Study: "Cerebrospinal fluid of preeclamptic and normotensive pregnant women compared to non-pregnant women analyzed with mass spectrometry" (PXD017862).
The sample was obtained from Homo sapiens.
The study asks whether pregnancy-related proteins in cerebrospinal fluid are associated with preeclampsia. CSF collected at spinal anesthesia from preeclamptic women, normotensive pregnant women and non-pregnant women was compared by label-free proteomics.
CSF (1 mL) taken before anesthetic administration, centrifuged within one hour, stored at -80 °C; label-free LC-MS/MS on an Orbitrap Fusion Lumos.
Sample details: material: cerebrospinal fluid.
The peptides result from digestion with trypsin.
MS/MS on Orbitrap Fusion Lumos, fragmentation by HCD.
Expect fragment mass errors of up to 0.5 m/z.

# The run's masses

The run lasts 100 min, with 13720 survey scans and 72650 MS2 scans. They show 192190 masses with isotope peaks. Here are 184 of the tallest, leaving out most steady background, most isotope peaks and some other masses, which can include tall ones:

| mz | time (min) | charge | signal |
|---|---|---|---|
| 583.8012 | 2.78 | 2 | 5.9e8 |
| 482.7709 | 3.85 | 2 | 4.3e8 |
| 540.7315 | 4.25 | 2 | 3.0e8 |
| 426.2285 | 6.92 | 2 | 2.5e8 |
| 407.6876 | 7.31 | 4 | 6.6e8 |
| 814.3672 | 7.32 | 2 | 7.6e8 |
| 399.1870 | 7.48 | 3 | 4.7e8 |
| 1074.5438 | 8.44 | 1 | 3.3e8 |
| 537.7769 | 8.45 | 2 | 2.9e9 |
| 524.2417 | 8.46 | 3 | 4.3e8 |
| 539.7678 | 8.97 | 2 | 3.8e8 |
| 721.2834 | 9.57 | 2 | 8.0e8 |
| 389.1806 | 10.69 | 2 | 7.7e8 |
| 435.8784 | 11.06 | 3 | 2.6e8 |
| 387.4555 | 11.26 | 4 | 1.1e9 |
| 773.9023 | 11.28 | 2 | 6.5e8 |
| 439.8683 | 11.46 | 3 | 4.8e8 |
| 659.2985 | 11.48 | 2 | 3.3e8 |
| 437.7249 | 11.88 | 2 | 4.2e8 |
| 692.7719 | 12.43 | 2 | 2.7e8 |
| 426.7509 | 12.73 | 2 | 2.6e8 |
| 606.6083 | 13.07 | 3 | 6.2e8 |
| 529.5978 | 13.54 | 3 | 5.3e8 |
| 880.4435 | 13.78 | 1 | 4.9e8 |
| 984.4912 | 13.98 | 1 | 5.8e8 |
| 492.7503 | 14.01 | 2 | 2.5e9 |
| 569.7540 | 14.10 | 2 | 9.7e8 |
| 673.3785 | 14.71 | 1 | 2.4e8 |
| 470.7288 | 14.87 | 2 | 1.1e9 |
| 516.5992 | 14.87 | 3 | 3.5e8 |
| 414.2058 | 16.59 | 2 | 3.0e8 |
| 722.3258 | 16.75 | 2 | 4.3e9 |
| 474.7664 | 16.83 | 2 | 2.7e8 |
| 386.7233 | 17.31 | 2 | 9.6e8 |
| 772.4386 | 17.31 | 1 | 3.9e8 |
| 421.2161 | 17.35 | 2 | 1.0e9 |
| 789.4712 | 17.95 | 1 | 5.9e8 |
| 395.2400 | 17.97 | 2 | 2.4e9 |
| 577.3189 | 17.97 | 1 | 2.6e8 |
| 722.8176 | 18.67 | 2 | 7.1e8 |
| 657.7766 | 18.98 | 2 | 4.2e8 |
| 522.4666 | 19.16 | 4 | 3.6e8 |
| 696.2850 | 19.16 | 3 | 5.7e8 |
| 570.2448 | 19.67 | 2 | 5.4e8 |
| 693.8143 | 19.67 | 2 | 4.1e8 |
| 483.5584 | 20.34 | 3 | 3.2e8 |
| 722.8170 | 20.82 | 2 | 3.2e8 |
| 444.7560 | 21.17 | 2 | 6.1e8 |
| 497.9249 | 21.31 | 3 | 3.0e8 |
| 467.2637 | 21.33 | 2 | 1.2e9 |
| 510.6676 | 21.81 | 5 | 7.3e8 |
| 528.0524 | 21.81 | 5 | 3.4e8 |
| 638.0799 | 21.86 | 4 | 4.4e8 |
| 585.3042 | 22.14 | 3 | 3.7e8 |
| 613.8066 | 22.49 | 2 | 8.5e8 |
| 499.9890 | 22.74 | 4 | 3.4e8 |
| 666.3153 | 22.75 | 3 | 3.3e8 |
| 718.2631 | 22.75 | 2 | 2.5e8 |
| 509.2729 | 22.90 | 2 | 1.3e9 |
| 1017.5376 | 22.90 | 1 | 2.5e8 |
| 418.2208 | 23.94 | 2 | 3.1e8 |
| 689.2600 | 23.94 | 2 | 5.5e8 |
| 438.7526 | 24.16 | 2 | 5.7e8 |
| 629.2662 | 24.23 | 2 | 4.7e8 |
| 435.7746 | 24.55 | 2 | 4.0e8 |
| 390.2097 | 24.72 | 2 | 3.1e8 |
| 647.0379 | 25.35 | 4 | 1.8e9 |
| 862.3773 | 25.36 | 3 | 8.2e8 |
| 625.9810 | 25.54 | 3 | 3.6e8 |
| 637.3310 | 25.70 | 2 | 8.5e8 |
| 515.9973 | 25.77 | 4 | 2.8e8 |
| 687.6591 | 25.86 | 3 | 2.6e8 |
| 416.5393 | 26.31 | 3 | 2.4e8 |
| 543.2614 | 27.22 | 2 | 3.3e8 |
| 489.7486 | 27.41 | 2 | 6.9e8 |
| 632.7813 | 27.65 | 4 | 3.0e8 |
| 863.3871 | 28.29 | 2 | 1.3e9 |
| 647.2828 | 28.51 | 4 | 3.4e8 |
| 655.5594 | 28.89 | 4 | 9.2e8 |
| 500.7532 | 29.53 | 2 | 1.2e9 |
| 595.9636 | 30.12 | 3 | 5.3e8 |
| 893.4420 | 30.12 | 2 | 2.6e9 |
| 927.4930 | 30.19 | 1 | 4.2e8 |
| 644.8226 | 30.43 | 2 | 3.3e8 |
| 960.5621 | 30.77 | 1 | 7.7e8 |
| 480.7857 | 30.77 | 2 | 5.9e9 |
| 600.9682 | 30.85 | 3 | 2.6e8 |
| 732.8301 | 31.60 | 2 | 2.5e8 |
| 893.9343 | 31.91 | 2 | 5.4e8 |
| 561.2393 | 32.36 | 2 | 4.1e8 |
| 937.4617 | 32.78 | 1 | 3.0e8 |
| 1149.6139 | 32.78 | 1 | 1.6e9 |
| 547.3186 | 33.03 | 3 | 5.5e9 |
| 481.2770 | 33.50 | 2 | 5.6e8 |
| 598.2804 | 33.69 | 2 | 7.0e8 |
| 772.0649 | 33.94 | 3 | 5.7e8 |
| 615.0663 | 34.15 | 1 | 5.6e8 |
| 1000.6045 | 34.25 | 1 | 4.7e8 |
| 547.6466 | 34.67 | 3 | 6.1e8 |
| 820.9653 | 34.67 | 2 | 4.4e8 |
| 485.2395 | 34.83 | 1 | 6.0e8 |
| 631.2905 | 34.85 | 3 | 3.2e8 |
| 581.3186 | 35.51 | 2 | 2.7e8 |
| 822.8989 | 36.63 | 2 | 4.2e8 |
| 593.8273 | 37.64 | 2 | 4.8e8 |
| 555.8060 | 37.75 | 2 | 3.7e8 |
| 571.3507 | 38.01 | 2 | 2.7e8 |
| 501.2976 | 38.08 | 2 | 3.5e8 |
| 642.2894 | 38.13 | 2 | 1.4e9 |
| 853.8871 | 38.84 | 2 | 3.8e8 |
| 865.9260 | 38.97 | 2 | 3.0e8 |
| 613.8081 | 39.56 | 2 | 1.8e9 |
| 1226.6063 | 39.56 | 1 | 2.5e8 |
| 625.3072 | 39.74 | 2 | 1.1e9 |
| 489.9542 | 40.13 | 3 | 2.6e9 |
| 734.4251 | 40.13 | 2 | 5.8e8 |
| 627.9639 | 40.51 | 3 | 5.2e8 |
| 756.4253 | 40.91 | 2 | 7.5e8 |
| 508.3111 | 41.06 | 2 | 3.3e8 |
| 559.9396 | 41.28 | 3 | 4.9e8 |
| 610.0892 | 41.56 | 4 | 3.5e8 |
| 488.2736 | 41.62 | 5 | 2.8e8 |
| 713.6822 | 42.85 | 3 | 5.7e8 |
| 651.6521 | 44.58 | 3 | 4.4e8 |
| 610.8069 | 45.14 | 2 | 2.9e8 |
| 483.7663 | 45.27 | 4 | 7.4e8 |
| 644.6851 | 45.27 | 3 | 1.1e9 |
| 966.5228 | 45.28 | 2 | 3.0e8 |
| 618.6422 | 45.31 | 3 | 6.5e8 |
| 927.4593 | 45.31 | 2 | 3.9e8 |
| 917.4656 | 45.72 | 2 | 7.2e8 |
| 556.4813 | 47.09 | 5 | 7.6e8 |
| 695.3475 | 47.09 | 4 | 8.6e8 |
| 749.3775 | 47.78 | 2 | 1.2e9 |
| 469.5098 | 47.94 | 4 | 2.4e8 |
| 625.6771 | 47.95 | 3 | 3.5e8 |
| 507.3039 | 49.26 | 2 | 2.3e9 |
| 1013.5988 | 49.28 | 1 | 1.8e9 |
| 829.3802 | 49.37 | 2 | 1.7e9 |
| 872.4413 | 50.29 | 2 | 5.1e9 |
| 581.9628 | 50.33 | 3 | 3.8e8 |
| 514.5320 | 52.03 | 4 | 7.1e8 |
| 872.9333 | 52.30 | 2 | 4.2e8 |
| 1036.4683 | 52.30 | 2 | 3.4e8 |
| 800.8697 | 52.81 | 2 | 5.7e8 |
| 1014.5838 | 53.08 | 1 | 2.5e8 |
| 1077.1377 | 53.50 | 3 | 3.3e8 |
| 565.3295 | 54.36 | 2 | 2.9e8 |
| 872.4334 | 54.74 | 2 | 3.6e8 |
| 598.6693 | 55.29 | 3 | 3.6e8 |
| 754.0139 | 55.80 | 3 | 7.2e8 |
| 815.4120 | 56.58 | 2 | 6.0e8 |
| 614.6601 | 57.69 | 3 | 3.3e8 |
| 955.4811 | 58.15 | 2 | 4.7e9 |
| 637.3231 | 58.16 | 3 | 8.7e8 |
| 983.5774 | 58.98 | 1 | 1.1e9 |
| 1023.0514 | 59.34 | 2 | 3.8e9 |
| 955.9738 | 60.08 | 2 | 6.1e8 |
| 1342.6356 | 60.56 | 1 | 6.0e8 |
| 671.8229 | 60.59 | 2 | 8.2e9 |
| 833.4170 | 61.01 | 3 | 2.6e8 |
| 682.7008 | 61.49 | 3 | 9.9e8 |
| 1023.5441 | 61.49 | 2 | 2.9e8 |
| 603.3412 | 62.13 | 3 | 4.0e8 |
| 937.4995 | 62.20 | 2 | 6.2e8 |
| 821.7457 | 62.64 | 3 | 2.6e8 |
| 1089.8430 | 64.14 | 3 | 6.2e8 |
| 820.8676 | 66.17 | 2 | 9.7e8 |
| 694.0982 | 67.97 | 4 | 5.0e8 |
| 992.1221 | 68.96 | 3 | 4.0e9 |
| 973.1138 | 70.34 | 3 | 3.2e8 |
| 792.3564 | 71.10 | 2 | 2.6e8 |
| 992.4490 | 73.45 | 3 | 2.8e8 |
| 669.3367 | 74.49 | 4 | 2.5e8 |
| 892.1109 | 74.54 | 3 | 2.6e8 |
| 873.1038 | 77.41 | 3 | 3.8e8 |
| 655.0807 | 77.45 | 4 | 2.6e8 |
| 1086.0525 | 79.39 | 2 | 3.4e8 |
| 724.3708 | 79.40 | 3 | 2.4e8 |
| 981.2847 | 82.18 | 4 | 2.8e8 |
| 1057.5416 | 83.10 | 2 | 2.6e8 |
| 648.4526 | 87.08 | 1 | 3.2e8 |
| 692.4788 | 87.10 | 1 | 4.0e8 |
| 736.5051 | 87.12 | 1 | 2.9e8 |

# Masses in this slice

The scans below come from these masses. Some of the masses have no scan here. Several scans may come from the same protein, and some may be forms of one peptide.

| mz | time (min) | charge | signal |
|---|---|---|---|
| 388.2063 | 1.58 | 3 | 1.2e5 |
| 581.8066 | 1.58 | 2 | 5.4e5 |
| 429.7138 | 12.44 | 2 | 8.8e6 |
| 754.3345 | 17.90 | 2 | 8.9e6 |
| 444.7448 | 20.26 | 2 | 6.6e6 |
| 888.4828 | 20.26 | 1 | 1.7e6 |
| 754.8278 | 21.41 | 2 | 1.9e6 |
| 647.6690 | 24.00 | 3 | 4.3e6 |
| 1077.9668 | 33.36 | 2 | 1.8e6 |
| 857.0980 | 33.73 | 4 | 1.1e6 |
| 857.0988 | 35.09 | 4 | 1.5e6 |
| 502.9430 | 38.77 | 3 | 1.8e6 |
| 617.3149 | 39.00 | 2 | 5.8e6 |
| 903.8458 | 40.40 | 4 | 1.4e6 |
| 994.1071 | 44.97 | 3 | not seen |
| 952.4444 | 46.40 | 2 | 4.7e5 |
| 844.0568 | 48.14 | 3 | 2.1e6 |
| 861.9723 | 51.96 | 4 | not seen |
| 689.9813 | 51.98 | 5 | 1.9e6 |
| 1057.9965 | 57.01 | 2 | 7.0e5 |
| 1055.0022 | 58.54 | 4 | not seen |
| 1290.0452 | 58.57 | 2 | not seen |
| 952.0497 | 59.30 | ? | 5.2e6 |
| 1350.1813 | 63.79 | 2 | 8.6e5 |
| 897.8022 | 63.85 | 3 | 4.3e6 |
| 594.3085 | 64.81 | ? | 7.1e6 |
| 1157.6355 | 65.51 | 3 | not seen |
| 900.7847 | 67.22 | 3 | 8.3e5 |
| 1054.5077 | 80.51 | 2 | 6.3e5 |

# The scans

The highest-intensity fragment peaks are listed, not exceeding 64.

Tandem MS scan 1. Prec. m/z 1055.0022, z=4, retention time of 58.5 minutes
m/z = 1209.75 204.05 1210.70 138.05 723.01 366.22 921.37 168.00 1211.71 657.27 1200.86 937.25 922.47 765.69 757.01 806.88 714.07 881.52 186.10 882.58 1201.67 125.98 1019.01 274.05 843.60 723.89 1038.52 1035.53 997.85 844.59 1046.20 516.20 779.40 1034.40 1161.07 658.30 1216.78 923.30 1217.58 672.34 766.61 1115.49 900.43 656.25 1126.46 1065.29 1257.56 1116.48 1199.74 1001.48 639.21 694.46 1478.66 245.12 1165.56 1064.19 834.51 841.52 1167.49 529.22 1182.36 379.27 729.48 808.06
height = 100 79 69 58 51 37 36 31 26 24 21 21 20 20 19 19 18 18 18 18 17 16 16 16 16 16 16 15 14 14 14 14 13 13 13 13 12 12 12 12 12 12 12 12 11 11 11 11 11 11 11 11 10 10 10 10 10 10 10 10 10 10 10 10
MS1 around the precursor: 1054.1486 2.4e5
Best match: TPFVTHPGYDTGNGIQLPGTSGQQPSVGQ(deam)QMIFEEHGFR via the M+1 peak (weak); else TPFVTHPGYDTGNGIQ(deam)LPGTSGQ(deam)QPSVGQQMIFEEHGFR (very weak); else TPFVTHPGYDTGNGIQ(deam)LPGTSGQQ(deam)PSVGQQMIFEEHGFR (very weak); else TPFVTHPGYDTGNGIQ(deam)LPGTSGQQPSVGQQMIFEEHGFR via the M+1 peak (very weak)
Source protein: Fibronectin (FN1, P02751), if the peptide is right
Fragment matches, assuming the first: 379.27 = y3 | 516.20 = y4 | 921.37 = y7 | 1034.40 = y8 | 1165.56 = y9 | 1038.52 = y18++ | 1161.07 = y21++ | 1209.75 = y22++ | 806.88 = y22+++ | 1115.49 = b10 | 694.46 = b13++ | 723.01 = b14++ | 779.40 = b15++ | 843.60 = b16++ | 922.47 = y7 M+1

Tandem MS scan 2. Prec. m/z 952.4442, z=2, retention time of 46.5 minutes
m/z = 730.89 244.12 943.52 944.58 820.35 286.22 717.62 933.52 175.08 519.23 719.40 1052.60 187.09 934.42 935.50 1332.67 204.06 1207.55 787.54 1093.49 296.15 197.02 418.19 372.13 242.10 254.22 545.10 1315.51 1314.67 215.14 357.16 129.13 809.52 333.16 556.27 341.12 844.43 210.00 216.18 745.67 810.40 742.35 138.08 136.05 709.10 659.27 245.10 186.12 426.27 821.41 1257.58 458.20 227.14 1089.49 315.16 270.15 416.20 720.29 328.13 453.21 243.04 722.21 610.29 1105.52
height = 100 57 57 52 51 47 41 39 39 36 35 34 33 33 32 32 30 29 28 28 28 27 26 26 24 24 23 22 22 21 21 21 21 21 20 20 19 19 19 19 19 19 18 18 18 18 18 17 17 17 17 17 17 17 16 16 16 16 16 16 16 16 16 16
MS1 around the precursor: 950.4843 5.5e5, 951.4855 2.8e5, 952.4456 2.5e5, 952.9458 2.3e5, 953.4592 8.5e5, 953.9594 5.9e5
Best match: DAVAGGPENC(cam)LTSLTQDR (very strong)
Source protein: Adhesion G protein-coupled receptor B1 (ADGRB1, O14514)
Fragment matches: 175.08 = y1 | 418.19 = y3 | 519.23 = y4 | 719.40 = y6 | 820.35 = y7 | 933.52 = y8 | 1093.49 = y9 | 1207.55 = y10 | 717.62 = y12++ | 187.09 = b2 | 286.22 = b3 | 357.16 = b4 | 453.21 = b6-H2O | 943.52 = precursor-H2O++ | 720.29 = y6 M+1 | 821.41 = y7 M+1

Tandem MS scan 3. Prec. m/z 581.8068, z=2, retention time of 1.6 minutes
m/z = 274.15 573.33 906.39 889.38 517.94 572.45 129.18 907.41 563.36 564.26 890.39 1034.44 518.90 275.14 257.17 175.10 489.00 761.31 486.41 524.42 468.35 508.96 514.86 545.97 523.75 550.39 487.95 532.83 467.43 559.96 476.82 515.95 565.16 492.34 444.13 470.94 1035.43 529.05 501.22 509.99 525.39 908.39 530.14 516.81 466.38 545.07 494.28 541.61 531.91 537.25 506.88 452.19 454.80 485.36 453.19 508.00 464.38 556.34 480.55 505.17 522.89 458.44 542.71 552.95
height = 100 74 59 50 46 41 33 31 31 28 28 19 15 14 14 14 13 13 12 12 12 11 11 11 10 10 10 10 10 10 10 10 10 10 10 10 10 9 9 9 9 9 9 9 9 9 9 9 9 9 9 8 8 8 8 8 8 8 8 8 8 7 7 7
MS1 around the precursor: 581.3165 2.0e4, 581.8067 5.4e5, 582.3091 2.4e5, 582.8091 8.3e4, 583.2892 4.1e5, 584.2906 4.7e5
Best match: KKGTETEDVR (very strong)
Source protein: Tumor necrosis factor receptor superfamily member 21 (TNFRSF21, O75509)
Fragment matches: 175.10 = y1 | 274.15 = y2 | 906.39 = y8 | 1034.44 = y9 | 517.94 = y9++ | 257.17 = b2 | 889.38 = b8 | 501.22 = y4-NH3 | 572.45 = precursor-H2O++ | 890.39 = b8 M+1 | 907.41 = y8 M+1 | 1035.43 = y9 M+1

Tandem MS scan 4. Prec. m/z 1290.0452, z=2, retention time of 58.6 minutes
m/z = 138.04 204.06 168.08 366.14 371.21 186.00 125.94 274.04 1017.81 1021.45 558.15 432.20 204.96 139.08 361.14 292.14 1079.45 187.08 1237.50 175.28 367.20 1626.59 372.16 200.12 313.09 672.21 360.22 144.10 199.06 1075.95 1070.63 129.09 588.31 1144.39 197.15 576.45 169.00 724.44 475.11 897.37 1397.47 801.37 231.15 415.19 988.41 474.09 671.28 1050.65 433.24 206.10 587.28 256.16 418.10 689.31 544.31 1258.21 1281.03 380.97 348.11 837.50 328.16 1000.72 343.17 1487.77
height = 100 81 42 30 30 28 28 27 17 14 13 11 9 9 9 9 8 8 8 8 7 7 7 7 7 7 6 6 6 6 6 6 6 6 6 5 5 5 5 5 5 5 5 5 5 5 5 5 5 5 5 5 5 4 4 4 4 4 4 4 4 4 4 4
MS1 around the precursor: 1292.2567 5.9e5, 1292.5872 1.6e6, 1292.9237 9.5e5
Best match: DTEETITYTQC(cam)TDGYEWDPVR (very strong)
Source protein: EGF-containing fibulin-like extracellular matrix protein 1 (EFEMP1, Q12805)
Fragment matches: 274.04 = y2 | 371.21 = y3 | 801.37 = y6 | 1021.45 = y8 | 1237.50 = y10 | 1397.47 = y11 | 1626.59 = y13 | 475.11 = b4 | 689.31 = b6 | 256.16 = y2-H2O | 199.06 = b2-H2O | 328.16 = b3-H2O | 558.15 = b5-H2O | 671.28 = b6-H2O | 1281.03 = precursor-H2O++ | 372.16 = y3 M+1

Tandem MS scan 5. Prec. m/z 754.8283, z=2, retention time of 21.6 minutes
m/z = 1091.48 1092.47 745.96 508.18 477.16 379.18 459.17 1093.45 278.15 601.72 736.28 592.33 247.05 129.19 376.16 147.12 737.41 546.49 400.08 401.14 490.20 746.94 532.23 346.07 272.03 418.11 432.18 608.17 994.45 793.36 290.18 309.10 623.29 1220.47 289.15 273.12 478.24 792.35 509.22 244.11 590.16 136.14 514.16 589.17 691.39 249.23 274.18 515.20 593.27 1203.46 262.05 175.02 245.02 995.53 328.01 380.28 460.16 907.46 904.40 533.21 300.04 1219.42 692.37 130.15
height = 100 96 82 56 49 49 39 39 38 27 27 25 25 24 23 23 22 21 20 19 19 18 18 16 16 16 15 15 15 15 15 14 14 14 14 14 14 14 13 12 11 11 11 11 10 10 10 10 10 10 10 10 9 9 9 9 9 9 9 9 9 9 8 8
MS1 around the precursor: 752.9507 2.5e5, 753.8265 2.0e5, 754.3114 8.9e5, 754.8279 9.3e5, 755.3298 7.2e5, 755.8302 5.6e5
Best match: Q(deam)C(cam)QPSDTVC(cam)ASVR (moderate); else QC(cam)Q(deam)PSDTVC(cam)ASVR (very weak)
The doubt is over which residue is modified.
Source protein: Lymphocyte antigen 6H (LY6H, O94772)
Fragment matches, assuming the first: 175.02 = y1 | 432.18 = y4 | 592.33 = y5 | 691.39 = y6 | 792.35 = y7 | 907.46 = y8 | 994.45 = y9 | 1091.48 = y10 | 546.49 = y10++ | 1219.42 = y11 | 290.18 = b2 | 418.11 = b3 | 272.03 = b2-H2O | 400.08 = b3-H2O | 262.05 = a2 | 745.96 = precursor-H2O++ | 593.27 = y5 M+1 | 995.53 = y9 M+1

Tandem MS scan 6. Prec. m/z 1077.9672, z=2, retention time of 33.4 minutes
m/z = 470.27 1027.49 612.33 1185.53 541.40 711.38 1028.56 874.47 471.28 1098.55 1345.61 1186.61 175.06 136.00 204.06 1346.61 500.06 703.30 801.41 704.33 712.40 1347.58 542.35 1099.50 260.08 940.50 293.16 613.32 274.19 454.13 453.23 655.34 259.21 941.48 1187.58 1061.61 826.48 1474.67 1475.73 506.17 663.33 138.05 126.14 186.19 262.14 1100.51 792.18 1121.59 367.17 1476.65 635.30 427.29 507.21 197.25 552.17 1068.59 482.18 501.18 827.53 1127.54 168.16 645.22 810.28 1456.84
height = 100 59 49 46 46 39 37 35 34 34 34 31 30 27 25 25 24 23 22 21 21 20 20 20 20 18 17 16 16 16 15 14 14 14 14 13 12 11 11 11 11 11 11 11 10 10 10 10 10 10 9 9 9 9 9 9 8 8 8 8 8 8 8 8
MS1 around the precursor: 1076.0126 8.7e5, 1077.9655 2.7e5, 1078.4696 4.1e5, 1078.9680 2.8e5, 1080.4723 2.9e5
Best match: EQ(deam)SGDYEC(cam)SASNDVAAPVVR (strong)
Source protein: Neurotrimin (NTM, Q9P121)
Fragment matches: 175.06 = y1 | 274.19 = y2 | 470.27 = y4 | 541.40 = y5 | 612.33 = y6 | 711.38 = y7 | 826.48 = y8 | 940.50 = y9 | 1027.49 = y10 | 1098.55 = y11 | 1185.53 = y12 | 1345.61 = y13 | 1474.67 = y14 | 810.28 = b7 | 453.23 = y4-NH3 | 500.06 = b5-H2O | 792.18 = b7-H2O | 136.00 = Imm-Y | 471.28 = y4 M+1 | 542.35 = y5 M+1 | 613.32 = y6 M+1 | 712.40 = y7 M+1 | 827.53 = y8 M+1 | 941.48 = y9 M+1 | 1028.56 = y10 M+1 | 1099.50 = y11 M+1 | 1186.61 = y12 M+1 | 1346.61 = y13 M+1 | 1475.73 = y14 M+1

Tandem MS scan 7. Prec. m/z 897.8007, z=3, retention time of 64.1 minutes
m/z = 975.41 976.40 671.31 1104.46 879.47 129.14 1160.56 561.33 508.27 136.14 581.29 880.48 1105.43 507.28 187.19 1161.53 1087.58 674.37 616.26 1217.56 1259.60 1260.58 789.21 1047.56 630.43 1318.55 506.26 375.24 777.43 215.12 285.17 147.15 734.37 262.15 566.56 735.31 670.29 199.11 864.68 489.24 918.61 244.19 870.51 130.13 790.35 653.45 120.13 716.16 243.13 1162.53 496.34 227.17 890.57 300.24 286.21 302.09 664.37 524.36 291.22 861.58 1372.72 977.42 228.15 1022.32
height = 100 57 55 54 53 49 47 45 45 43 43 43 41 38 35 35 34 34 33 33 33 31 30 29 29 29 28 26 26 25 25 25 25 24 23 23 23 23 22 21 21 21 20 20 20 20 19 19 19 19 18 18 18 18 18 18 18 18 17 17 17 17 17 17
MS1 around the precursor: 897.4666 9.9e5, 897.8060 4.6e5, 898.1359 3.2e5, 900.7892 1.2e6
Best match: GVQIQAHPSQ(deam)LVLTLEGEDLGELDK via the M+1 peak (weak); else GVQIQ(deam)AHPSQLVLTLEGEDLGELDK via the M+1 peak (very weak)
Source protein: Calsyntenin-1 (CLSTN1, O94985)
Fragment matches, assuming the first: 147.15 = y1 | 262.15 = y2 | 375.24 = y3 | 561.33 = y5 | 674.37 = y6 | 789.21 = y7 | 975.41 = y9 | 1104.46 = y10 | 1217.56 = y11 | 1318.55 = y12 | 285.17 = b3 | 734.37 = b7 | 524.36 = b10++ | 1160.56 = b11 | 581.29 = b11++ | 1259.60 = b12 | 630.43 = b12++ | 1372.72 = b13 | 508.27 = b5-H2O | 129.14 = a2 or y1-H2O | 1047.56 = b10 or y19++ | 976.40 = y9 M+1 | 1105.43 = y10 M+1 | 1161.53 = b11 M+1 | 1260.58 = b12 M+1

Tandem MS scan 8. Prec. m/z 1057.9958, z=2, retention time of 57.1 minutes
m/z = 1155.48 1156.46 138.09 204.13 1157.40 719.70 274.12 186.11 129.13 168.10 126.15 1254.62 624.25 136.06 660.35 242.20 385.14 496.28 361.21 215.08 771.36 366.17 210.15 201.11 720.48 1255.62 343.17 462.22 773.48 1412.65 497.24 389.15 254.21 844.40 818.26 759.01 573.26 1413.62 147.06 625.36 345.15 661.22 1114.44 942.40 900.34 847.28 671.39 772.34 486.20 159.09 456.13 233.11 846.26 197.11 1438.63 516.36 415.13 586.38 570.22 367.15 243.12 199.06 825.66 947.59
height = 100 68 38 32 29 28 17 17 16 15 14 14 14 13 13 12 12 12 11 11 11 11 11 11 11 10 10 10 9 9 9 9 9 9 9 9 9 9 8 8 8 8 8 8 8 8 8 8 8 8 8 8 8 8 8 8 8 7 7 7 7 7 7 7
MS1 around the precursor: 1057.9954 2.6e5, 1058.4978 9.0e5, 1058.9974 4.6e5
Best match: TLQC(cam)EASAVPSAEFQWYK (very strong)
Source protein: Neurotrimin (NTM, Q9P121)
Fragment matches: 147.06 = y1 | 496.28 = y3 | 624.25 = y4 | 771.36 = y5 | 900.34 = y6 | 1155.48 = y9 | 1254.62 = y10 | 1412.65 = y12 | 215.08 = b2 | 343.17 = b3 | 129.13 = y1-H2O | 197.11 = b2-H2O | 486.20 = b4-NH3 | 844.40 = b8-NH3 | 942.40 = b9-H2O | 136.06 = Imm-Y | 159.09 = Imm-W | 1156.46 = y9 M+1 | 1255.62 = y10 M+1 | 1413.62 = y12 M+1

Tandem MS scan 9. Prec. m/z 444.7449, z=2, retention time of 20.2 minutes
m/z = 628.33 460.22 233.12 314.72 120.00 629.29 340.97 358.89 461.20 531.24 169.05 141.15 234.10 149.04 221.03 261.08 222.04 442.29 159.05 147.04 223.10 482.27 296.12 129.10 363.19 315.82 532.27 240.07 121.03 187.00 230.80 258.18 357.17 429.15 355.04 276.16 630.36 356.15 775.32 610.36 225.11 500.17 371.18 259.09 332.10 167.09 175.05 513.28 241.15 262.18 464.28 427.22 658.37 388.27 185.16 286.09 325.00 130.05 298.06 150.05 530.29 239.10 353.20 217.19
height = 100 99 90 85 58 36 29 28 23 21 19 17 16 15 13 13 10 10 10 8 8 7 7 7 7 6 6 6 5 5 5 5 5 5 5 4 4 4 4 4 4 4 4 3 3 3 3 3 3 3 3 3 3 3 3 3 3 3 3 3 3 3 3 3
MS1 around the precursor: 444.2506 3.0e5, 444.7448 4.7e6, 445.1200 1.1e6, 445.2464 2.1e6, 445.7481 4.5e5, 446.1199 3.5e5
Best match: LFPAPSEK (strong)
Fragment matches: 147.04 = y1 | 276.16 = y2 | 363.19 = y3 | 460.22 = y4 | 531.24 = y5 | 628.33 = y6 | 314.72 = y6++ | 775.32 = y7 | 261.08 = b2 | 429.15 = b4 | 129.10 = y1-H2O | 442.29 = y4-H2O | 513.28 = y5-H2O | 610.36 = y6-H2O | 233.12 = a2 | 120.00 = Imm-F | 461.20 = y4 M+1 | 532.27 = y5 M+1 | 629.29 = y6 M+1

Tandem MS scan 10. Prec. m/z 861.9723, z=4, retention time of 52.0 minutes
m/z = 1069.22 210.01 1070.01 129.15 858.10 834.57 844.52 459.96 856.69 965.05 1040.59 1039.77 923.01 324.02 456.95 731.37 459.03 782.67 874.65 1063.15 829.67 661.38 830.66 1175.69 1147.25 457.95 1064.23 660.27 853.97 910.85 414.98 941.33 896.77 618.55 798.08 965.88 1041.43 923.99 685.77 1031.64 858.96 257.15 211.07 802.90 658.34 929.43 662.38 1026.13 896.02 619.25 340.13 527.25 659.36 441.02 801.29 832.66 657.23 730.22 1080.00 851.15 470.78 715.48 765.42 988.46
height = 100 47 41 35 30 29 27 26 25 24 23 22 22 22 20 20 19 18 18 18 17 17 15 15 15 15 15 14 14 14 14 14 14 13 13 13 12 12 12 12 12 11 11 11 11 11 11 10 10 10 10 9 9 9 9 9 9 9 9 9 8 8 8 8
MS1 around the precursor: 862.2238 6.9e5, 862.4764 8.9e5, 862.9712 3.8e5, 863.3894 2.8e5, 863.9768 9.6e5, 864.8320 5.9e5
Best match: KKTDELPQLVTLPHPNLHGPEILDVPSTVQ(deam)K (weak)
Source protein: Fibronectin (FN1, P02751), if the peptide is right
Fragment matches: 660.27 = y6 | 923.01 = y17++ | 1147.25 = y21++ | 765.42 = y21+++ | 257.15 = b2 | 715.48 = b6 | 470.78 = b8++ | 801.29 = b14++ | 129.15 = y1-H2O or b2++ | 874.65 = y16++ or y8

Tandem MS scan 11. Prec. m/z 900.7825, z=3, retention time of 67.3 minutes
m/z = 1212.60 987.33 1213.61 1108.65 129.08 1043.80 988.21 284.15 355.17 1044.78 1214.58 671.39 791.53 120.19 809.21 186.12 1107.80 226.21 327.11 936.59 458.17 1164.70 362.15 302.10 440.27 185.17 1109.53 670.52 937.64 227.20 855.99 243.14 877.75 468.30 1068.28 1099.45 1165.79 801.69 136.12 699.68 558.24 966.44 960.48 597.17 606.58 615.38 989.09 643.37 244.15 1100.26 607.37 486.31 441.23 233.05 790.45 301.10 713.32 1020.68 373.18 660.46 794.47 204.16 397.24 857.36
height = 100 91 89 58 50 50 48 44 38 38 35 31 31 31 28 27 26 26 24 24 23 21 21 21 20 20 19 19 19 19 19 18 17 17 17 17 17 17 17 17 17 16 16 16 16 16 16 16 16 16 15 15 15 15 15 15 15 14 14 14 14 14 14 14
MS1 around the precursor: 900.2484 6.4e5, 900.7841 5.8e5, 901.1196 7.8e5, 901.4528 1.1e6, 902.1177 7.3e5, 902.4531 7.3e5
Best match: EGDALELTC(cam)EAIGKPQ(deam)PVMVTWVR (moderate)
Source protein: Cell adhesion molecule 1 (CADM1, Q9BY67), if the peptide is right
Fragment matches: 660.46 = y5 | 791.53 = y6 | 936.59 = y16++ | 1043.80 = y18++ | 1164.70 = y20++ | 302.10 = b3 | 373.18 = b4 | 486.31 = b5 | 615.38 = b6 | 857.36 = b16++ | 284.15 = b3-H2O | 355.17 = b4-H2O | 597.17 = b6-H2O | 458.17 = a5 | 671.39 = b13-H2O++ or y11++ | 987.33 = y17++ or y8

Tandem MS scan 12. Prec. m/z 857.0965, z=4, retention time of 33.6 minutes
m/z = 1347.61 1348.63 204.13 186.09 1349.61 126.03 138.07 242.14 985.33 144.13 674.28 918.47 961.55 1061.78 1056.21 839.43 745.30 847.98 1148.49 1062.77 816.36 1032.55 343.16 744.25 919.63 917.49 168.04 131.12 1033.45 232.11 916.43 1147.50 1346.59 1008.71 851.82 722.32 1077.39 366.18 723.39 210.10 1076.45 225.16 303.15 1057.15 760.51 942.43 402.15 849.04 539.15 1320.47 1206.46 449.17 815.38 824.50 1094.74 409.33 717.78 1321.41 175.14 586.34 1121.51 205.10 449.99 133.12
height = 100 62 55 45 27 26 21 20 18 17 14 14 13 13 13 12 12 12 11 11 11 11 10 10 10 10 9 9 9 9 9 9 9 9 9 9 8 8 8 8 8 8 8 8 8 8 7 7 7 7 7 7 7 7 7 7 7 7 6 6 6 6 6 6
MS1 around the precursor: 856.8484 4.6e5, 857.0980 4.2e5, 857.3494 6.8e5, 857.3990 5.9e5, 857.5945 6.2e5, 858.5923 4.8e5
Best match: IQC(cam)AAGYEQSEHNVC(cam)QDIDEC(cam)TAGTHN(deam)C(cam)R via the M+1 peak (moderate)
Source protein: EGF-containing fibulin-like extracellular matrix protein 1 (EFEMP1, Q12805), if the peptide is right
Fragment matches: 175.14 = y1 | 168.04 = y2++ | 745.30 = y6 | 816.36 = y7 | 917.49 = y8 | 1077.39 = y9 | 539.15 = y9++ | 1206.46 = y10 | 717.78 = y12++ | 839.43 = y14++ | 1094.74 = y18++ | 1008.71 = y26+++ | 1061.78 = y27+++ | 242.14 = b2 | 402.15 = b3 | 225.16 = b2-NH3 | 1346.59 = a12

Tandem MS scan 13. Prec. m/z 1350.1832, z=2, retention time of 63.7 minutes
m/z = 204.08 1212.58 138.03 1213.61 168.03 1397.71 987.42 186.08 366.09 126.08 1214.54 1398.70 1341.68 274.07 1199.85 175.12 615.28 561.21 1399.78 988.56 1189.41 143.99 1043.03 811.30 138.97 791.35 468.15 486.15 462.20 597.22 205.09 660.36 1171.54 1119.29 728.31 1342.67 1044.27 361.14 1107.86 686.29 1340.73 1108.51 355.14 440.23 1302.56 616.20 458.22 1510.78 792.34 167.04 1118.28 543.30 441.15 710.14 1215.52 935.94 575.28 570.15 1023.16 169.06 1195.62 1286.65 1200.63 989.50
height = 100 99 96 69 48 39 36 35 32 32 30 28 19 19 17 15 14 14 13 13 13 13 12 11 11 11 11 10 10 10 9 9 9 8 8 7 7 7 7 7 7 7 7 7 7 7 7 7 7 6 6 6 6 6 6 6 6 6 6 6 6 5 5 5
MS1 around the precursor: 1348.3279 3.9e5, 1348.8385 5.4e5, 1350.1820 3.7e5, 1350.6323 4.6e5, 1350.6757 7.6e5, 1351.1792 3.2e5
Best match: EGDALELTC(cam)EAIGKPQPVMVTWVR (very strong)
Source protein: Cell adhesion molecule 1 (CADM1, Q9BY67)
Fragment matches: 175.12 = y1 | 561.21 = y4 | 660.36 = y5 | 791.35 = y6 | 987.42 = y8 | 1212.58 = y10 | 1340.73 = y11 | 1397.71 = y12 | 1510.78 = y13 | 935.94 = y16++ | 1043.03 = y18++ | 1199.85 = y21++ | 486.15 = b5 | 615.28 = b6 | 728.31 = b7 | 1118.28 = b10 | 1189.41 = b11 | 1302.56 = b12 | 543.30 = y4-H2O | 1195.62 = y10-NH3 | 355.14 = b4-H2O | 468.15 = b5-H2O | 597.22 = b6-H2O | 710.14 = b7-H2O | 811.30 = b8-H2O | 1171.54 = b11-H2O | 458.22 = a5 | 274.07 = y2 or a3 | 616.20 = b6 M+1 | 792.34 = y6 M+1 | 988.56 = y8 M+1 | 1213.61 = y10 M+1 | 1398.70 = y12 M+1

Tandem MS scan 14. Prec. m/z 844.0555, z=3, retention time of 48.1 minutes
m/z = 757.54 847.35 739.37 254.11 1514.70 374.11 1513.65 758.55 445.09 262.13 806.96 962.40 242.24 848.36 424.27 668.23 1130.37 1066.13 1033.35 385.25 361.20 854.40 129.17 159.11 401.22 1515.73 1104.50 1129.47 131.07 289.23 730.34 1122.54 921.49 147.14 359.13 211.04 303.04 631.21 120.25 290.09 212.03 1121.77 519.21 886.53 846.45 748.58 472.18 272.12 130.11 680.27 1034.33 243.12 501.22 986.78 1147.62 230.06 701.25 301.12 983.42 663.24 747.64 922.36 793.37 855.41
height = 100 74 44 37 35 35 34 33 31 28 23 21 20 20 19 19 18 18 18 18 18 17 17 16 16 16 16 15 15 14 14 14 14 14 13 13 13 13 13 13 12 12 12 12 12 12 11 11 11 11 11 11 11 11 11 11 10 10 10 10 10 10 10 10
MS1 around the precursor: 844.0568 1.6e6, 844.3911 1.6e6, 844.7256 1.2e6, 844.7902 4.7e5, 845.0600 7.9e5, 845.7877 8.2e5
Best match: GTLQC(cam)EASAVPSAEFQWYKDDK (very strong)
Source protein: Neurotrimin (NTM, Q9P121)
Fragment matches: 147.14 = y1 | 262.13 = y2 | 668.23 = y5 | 854.40 = y6 | 1129.47 = y8 | 1513.65 = y12 | 757.54 = y12++ | 806.96 = y13++ | 921.49 = y16++ | 1066.13 = y18++ | 1130.37 = y19++ | 272.12 = b3 | 847.35 = b8 | 701.25 = b14++ | 129.17 = y1-H2O | 359.13 = y3-H2O | 254.11 = b3-H2O | 131.07 = a2 | 848.36 = b8 M+1 | 855.41 = y6 M+1 | 1514.70 = y12 M+1

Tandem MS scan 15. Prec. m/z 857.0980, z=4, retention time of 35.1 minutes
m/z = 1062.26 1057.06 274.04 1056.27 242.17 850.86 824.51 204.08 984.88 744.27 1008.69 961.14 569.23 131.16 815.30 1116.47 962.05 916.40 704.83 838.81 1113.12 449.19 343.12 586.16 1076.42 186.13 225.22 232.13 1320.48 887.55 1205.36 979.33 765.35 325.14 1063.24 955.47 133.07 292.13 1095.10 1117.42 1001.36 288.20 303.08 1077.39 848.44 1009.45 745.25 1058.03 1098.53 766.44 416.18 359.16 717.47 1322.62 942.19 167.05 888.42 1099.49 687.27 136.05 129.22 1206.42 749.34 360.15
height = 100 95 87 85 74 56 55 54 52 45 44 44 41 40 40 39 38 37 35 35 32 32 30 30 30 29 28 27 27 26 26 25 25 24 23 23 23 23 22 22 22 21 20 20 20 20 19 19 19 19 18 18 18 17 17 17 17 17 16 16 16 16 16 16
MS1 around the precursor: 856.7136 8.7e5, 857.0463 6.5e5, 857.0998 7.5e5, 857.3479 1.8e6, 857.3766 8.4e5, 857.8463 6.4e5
Best match: IQC(cam)AAGYEQSEHN(deam)VC(cam)QDIDEC(cam)TAGTHNC(cam)R via the M+1 peak (strong)
Source protein: EGF-containing fibulin-like extracellular matrix protein 1 (EFEMP1, Q12805)
Fragment matches: 449.19 = y3 | 586.16 = y4 | 687.27 = y5 | 744.27 = y6 | 815.30 = y7 | 916.40 = y8 | 1076.42 = y9 | 1205.36 = y10 | 1320.48 = y11 | 717.47 = y12++ | 838.81 = y14++ | 942.19 = y23+++ | 961.14 = y24+++ | 984.88 = y25+++ | 1008.69 = y26+++ | 242.17 = b2 | 569.23 = y4-NH3 | 136.05 = Imm-Y | 1077.39 = y9 M+1 | 1206.42 = y10 M+1

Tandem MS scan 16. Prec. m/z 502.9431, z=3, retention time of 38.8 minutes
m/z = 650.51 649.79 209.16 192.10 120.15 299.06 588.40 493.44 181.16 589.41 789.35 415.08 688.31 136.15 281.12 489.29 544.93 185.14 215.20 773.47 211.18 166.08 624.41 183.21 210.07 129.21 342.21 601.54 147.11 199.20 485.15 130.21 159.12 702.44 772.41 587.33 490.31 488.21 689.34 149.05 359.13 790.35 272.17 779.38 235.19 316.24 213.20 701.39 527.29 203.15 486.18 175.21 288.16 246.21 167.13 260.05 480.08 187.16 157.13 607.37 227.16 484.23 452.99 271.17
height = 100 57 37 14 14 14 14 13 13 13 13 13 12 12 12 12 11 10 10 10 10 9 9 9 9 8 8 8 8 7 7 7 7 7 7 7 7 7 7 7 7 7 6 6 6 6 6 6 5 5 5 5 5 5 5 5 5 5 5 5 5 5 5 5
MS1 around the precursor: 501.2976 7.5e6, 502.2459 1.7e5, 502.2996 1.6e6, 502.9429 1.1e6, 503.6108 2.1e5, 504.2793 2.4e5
Best match: AHPLMFWPVRPR (very strong)
Source protein: Semaphorin-3G (SEMA3G, Q9NS98)
Fragment matches: 175.21 = y1 | 272.17 = y2 | 527.29 = y4 | 624.41 = y5 | 544.93 = y8++ | 601.54 = y9++ | 649.79 = y10++ | 209.16 = b2 | 157.13 = y1-H2O | 607.37 = y5-NH3 | 288.16 = b3-H2O | 181.16 = a2 | 120.15 = Imm-F | 159.12 = Imm-W

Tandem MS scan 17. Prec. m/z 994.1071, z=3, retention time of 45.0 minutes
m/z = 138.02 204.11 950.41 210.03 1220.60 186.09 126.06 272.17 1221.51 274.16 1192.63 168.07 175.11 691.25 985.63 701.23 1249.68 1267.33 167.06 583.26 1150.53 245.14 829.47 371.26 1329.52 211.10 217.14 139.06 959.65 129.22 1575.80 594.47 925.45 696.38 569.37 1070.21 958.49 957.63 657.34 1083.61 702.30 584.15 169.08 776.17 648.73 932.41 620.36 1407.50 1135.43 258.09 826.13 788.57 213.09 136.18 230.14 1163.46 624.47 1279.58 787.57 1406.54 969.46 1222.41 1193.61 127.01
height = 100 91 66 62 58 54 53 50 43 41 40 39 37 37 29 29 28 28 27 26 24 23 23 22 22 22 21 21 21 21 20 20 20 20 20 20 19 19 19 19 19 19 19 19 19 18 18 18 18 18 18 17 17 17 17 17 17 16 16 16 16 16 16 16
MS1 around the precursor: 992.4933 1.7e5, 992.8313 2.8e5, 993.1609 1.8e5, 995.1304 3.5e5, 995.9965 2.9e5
Best match: C(cam)PPGAHAC(cam)GPC(cam)LQPFQEDQQGLC(cam)VPR via the M+1 peak (moderate); else C(cam)PPGAHAC(cam)GPC(cam)LQ(deam)PFQEDQQGLC(cam)VPR (very weak)
Source protein: Neural proliferation differentiation and control protein 1 (NPDC1, Q9NQX5)
Fragment matches, assuming the first: 175.11 = y1 | 272.17 = y2 | 371.26 = y3 | 186.09 = y3++ | 701.23 = y6 | 829.47 = y7 | 957.63 = y8 | 1329.52 = y11 | 787.57 = y13++ | 258.09 = b2 | 620.36 = b6 | 691.25 = b7 | 583.26 = b11++ | 1406.54 = b13 | 826.13 = b15++ | 230.14 = a2

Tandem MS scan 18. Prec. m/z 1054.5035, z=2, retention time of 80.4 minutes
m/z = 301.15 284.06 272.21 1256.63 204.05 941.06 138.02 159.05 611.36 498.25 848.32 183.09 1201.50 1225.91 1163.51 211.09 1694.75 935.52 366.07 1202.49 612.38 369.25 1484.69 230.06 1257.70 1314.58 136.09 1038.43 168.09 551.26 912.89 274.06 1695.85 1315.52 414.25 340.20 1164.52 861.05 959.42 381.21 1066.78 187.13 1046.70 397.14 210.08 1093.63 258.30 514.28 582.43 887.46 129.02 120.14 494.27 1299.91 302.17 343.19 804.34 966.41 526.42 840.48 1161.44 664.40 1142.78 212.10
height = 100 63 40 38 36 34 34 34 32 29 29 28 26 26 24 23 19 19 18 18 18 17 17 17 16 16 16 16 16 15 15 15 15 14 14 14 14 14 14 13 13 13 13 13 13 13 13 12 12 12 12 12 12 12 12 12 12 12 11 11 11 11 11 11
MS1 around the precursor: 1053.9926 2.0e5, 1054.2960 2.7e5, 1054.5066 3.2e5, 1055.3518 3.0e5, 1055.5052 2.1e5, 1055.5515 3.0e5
Best match: QTPC(cam)AC(cam)LGGEAGGPAAGPLAPR (very weak); else DNLTM(ox)HMRC(cam)HTSVKPHK (very weak)
More than one sequence is compatible with the scan.
Source protein: Adhesion G protein-coupled receptor B1 (ADGRB1, O14514), if the peptide is right
Fragment matches, assuming the first: 272.21 = y2 | 343.19 = y3 | 1163.51 = y13 | 582.43 = y13++ | 230.06 = b2 | 664.40 = y7-NH3 | 1164.52 = y13 M+1

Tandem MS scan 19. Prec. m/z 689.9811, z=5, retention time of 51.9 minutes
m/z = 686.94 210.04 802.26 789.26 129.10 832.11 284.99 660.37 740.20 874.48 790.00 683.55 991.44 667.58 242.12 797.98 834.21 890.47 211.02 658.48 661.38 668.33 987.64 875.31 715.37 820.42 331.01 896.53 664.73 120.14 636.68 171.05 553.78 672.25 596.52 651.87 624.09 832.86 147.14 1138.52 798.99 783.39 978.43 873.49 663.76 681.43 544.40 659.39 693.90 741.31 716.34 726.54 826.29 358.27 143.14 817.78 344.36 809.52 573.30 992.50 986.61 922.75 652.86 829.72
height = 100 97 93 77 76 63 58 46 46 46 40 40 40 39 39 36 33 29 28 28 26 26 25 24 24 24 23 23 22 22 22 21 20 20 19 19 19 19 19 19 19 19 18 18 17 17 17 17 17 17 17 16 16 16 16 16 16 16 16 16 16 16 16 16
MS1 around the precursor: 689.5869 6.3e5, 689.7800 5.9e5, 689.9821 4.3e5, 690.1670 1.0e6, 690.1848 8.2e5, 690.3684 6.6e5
Best match: KKTDELPQLVTLPHPNLHGPEILDVPSTVQ(deam)K via the M+1 peak (moderate); else KKTDELPQLVTLPHPN(deam)LHGPEILDVPSTVQK via the M+1 peak (very weak)
Source protein: Fibronectin (FN1, P02751)
Fragment matches, assuming the first: 147.14 = y1 | 660.37 = y6 | 874.48 = y8 | 987.64 = y9 | 817.78 = y15++ | 991.44 = y18++ | 693.90 = y19+++ | 715.37 = b6 | 820.42 = b22+++ | 129.10 = y1-H2O or b2++ | 358.27 = b3 or b6++ | 661.38 = y6 M+1 | 875.31 = y8 M+1

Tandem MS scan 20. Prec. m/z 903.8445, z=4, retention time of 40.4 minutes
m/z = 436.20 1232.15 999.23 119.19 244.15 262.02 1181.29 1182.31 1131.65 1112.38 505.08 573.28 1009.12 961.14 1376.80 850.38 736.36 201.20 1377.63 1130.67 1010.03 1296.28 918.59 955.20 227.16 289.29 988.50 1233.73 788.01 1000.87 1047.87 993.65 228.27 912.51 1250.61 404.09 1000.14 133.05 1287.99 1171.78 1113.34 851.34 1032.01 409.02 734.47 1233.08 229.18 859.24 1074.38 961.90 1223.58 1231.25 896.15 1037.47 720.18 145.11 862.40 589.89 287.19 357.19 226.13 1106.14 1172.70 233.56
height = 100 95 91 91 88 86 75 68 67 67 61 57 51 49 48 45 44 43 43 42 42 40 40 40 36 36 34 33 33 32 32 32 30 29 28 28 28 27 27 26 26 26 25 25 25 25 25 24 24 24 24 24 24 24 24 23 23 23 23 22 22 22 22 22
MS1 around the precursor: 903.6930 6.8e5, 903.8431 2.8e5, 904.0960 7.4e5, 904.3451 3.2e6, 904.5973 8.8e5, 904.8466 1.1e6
Best match: TC(cam)QDINEC(cam)ETTNEC(cam)REDEMC(cam)WN(deam)YHGGFR (moderate); else TC(cam)QDINEC(cam)ETTN(deam)EC(cam)REDEMC(cam)WNYHGGFR (very weak)
The doubt is over which residue is modified.
Source protein: EGF-containing fibulin-like extracellular matrix protein 1 (EFEMP1, Q12805)
Fragment matches, assuming the first: 436.20 = y4 | 573.28 = y5 | 287.19 = y5++ | 736.36 = y6 | 1037.47 = y8 | 1009.12 = y15++ | 1074.38 = y16++ | 1130.67 = y17++ | 1181.29 = y18++ | 788.01 = y18+++ | 1232.15 = y19++ | 1296.28 = y20++ | 1376.80 = y21++ | 961.14 = y22+++ | 999.23 = y23+++ | 262.02 = b2 | 505.08 = b4

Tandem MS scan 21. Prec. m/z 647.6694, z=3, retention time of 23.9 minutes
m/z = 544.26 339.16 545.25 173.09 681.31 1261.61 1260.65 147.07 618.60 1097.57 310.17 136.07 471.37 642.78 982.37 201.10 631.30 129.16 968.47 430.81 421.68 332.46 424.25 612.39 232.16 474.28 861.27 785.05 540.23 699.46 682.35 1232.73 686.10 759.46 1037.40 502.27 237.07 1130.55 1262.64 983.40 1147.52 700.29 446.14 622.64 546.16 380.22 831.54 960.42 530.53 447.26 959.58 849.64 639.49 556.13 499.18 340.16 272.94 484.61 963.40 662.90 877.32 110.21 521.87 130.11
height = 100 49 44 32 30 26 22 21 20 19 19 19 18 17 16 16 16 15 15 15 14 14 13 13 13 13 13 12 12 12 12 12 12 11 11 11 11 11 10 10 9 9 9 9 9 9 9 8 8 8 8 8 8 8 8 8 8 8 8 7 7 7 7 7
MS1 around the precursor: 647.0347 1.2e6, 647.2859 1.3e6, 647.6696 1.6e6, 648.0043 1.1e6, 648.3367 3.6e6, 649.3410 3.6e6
Best match: RPAYGDVTVTSLHPGGSAR (very strong)
Source protein: Seizure protein 6 homolog (SEZ6, Q53EL9)
Fragment matches: 544.26 = y6 | 681.31 = y7 | 982.37 = y10 | 759.46 = b7 | 380.22 = b7++ | 430.81 = b8++ | 959.58 = b9 | 1147.52 = b11 | 1260.65 = b12 | 631.30 = b12++ | 699.46 = b13++ | 499.18 = b14+++ | 237.07 = b2-NH3 | 471.37 = b9-H2O++ | 521.87 = b10-H2O++ | 1130.55 = b11-NH3 | 129.16 = a1 | 110.21 = Imm-H | 136.07 = Imm-Y | 682.35 = y7 M+1 | 983.40 = y10 M+1

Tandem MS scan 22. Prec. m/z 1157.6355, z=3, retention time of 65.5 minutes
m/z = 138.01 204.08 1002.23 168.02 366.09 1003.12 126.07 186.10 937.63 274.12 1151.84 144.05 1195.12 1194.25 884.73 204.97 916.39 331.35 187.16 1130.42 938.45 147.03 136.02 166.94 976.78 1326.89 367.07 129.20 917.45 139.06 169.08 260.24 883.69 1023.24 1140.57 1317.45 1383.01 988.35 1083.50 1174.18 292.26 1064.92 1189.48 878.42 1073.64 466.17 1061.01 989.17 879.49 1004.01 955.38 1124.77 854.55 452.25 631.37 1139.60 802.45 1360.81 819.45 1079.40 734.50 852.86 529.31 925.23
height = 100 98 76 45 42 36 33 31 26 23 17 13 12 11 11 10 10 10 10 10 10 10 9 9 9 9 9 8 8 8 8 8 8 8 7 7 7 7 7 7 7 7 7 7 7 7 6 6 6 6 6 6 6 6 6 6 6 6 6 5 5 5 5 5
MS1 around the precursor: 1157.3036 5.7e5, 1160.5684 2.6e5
Best match: EVVPRPRPGVTEATITGLEPGTEYTIYVIALK via the M+1 peak (weak)
Source protein: Fibronectin (FN1, P02751), if the peptide is right
Fragment matches: 147.03 = y1 | 260.24 = y2 | 331.35 = y3 | 819.45 = y7 | 1083.50 = y9 | 734.50 = y13++ | 937.63 = b18++ | 1002.23 = b19++ | 1079.40 = b21++ | 1194.25 = b23++ | 1383.01 = b26++ | 976.78 = b27+++ | 129.20 = y1-H2O | 1360.81 = a13 | 136.02 = Imm-Y

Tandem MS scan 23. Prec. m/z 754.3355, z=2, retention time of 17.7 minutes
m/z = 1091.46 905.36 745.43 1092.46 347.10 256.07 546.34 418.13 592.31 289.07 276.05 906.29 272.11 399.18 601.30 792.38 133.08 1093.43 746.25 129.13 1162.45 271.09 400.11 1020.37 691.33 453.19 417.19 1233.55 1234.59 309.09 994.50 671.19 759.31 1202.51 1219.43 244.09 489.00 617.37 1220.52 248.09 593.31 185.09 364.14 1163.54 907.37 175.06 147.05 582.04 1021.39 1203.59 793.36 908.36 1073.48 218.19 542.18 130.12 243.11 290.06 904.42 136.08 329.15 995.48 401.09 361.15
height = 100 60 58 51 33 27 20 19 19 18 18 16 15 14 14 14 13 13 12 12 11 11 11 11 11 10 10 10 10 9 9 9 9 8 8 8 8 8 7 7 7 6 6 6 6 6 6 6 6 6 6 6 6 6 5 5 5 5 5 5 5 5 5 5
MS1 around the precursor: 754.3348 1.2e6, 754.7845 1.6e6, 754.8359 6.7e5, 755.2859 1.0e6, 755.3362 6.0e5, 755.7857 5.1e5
Best match: QC(cam)QPSDTVC(cam)ASVR (very strong)
Source protein: Lymphocyte antigen 6H (LY6H, O94772)
Fragment matches: 175.06 = y1 | 361.15 = y3 | 592.31 = y5 | 691.33 = y6 | 792.38 = y7 | 994.50 = y9 | 1091.46 = y10 | 546.34 = y10++ | 1219.43 = y11 | 289.07 = b2 | 417.19 = b3 | 601.30 = b5 | 256.07 = y2-H2O | 1073.48 = y10-H2O | 1202.51 = y11-NH3 | 271.09 = b2-H2O | 272.11 = b2-NH3 | 399.18 = b3-H2O | 745.43 = precursor-H2O++ | 593.31 = y5 M+1 | 793.36 = y7 M+1 | 995.48 = y9 M+1 | 1092.46 = y10 M+1 | 1203.59 = y11-NH3 M+1 | 1220.52 = y11 M+1

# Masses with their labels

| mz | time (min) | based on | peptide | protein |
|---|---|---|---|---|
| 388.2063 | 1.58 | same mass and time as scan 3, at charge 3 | KKGTETEDVR | TNFRSF21 |
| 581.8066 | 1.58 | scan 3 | KKGTETEDVR | TNFRSF21 |
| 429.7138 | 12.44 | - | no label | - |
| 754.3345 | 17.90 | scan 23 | QC(cam)QPSDTVC(cam)ASVR | LY6H |
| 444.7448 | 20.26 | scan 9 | LFPAPSEK | - |
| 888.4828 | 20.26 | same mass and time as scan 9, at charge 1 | LFPAPSEK | - |
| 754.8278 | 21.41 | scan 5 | Q(deam)C(cam)QPSDTVC(cam)ASVR (site uncertain) | LY6H |
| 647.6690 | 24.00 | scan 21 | RPAYGDVTVTSLHPGGSAR | SEZ6 |
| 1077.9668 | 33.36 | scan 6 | EQ(deam)SGDYEC(cam)SASNDVAAPVVR | NTM |
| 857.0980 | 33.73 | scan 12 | IQC(cam)AAGYEQSEHNVC(cam)QDIDEC(cam)TAGTHN(deam)C(cam)R via the M+1 peak (uncertain) | EFEMP1, if the peptide is right |
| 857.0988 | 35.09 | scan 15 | IQC(cam)AAGYEQSEHN(deam)VC(cam)QDIDEC(cam)TAGTHNC(cam)R via the M+1 peak | EFEMP1 |
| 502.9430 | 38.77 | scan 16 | AHPLMFWPVRPR | SEMA3G |
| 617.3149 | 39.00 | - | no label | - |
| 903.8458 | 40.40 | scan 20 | TC(cam)QDINEC(cam)ETTNEC(cam)REDEMC(cam)WN(deam)YHGGFR (site uncertain) | EFEMP1 |
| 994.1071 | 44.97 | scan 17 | C(cam)PPGAHAC(cam)GPC(cam)LQPFQEDQQGLC(cam)VPR via the M+1 peak (modification uncertain) | NPDC1 |
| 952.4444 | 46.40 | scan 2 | DAVAGGPENC(cam)LTSLTQDR | ADGRB1 |
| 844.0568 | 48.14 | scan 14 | GTLQC(cam)EASAVPSAEFQWYKDDK | NTM |
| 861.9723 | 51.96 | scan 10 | KKTDELPQLVTLPHPNLHGPEILDVPSTVQ(deam)K (uncertain) | FN1, if the peptide is right |
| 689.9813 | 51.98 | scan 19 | KKTDELPQLVTLPHPNLHGPEILDVPSTVQ(deam)K via the M+1 peak (uncertain) | FN1 |
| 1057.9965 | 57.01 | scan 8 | TLQC(cam)EASAVPSAEFQWYK | NTM |
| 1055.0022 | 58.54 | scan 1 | TPFVTHPGYDTGNGIQLPGTSGQQPSVGQ(deam)QMIFEEHGFR via the M+1 peak (uncertain) | FN1, if the peptide is right |
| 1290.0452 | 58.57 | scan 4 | DTEETITYTQC(cam)TDGYEWDPVR | EFEMP1 |
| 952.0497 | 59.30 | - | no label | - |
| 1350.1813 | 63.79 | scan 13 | EGDALELTC(cam)EAIGKPQPVMVTWVR | CADM1 |
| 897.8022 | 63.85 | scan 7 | GVQIQAHPSQ(deam)LVLTLEGEDLGELDK via the M+1 peak (uncertain) | CLSTN1 |
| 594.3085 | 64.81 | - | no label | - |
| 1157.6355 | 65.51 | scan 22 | EVVPRPRPGVTEATITGLEPGTEYTIYVIALK via the M+1 peak (only a guess) | FN1, if the peptide is right |
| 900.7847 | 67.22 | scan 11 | EGDALELTC(cam)EAIGKPQ(deam)PVMVTWVR (uncertain) | CADM1, if the peptide is right |
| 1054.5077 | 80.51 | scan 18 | QTPC(cam)AC(cam)LGGEAGGPAAGPLAPR (only a guess) | ADGRB1, if the peptide is right |

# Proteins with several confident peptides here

- Scans 4, 15 and 20: 3 peptides of EGF-containing fibulin-like extracellular matrix protein 1 (EFEMP1, Q12805). These scans cover residues 19-39, 157-185 and 331-358 of its 493 residues. Scan 12 may belong here too.
- Scans 6, 8 and 14: 3 peptides of Neurotrimin (NTM, Q9P121). These scans cover residues 194-213 and 239-260 of its 344 residues.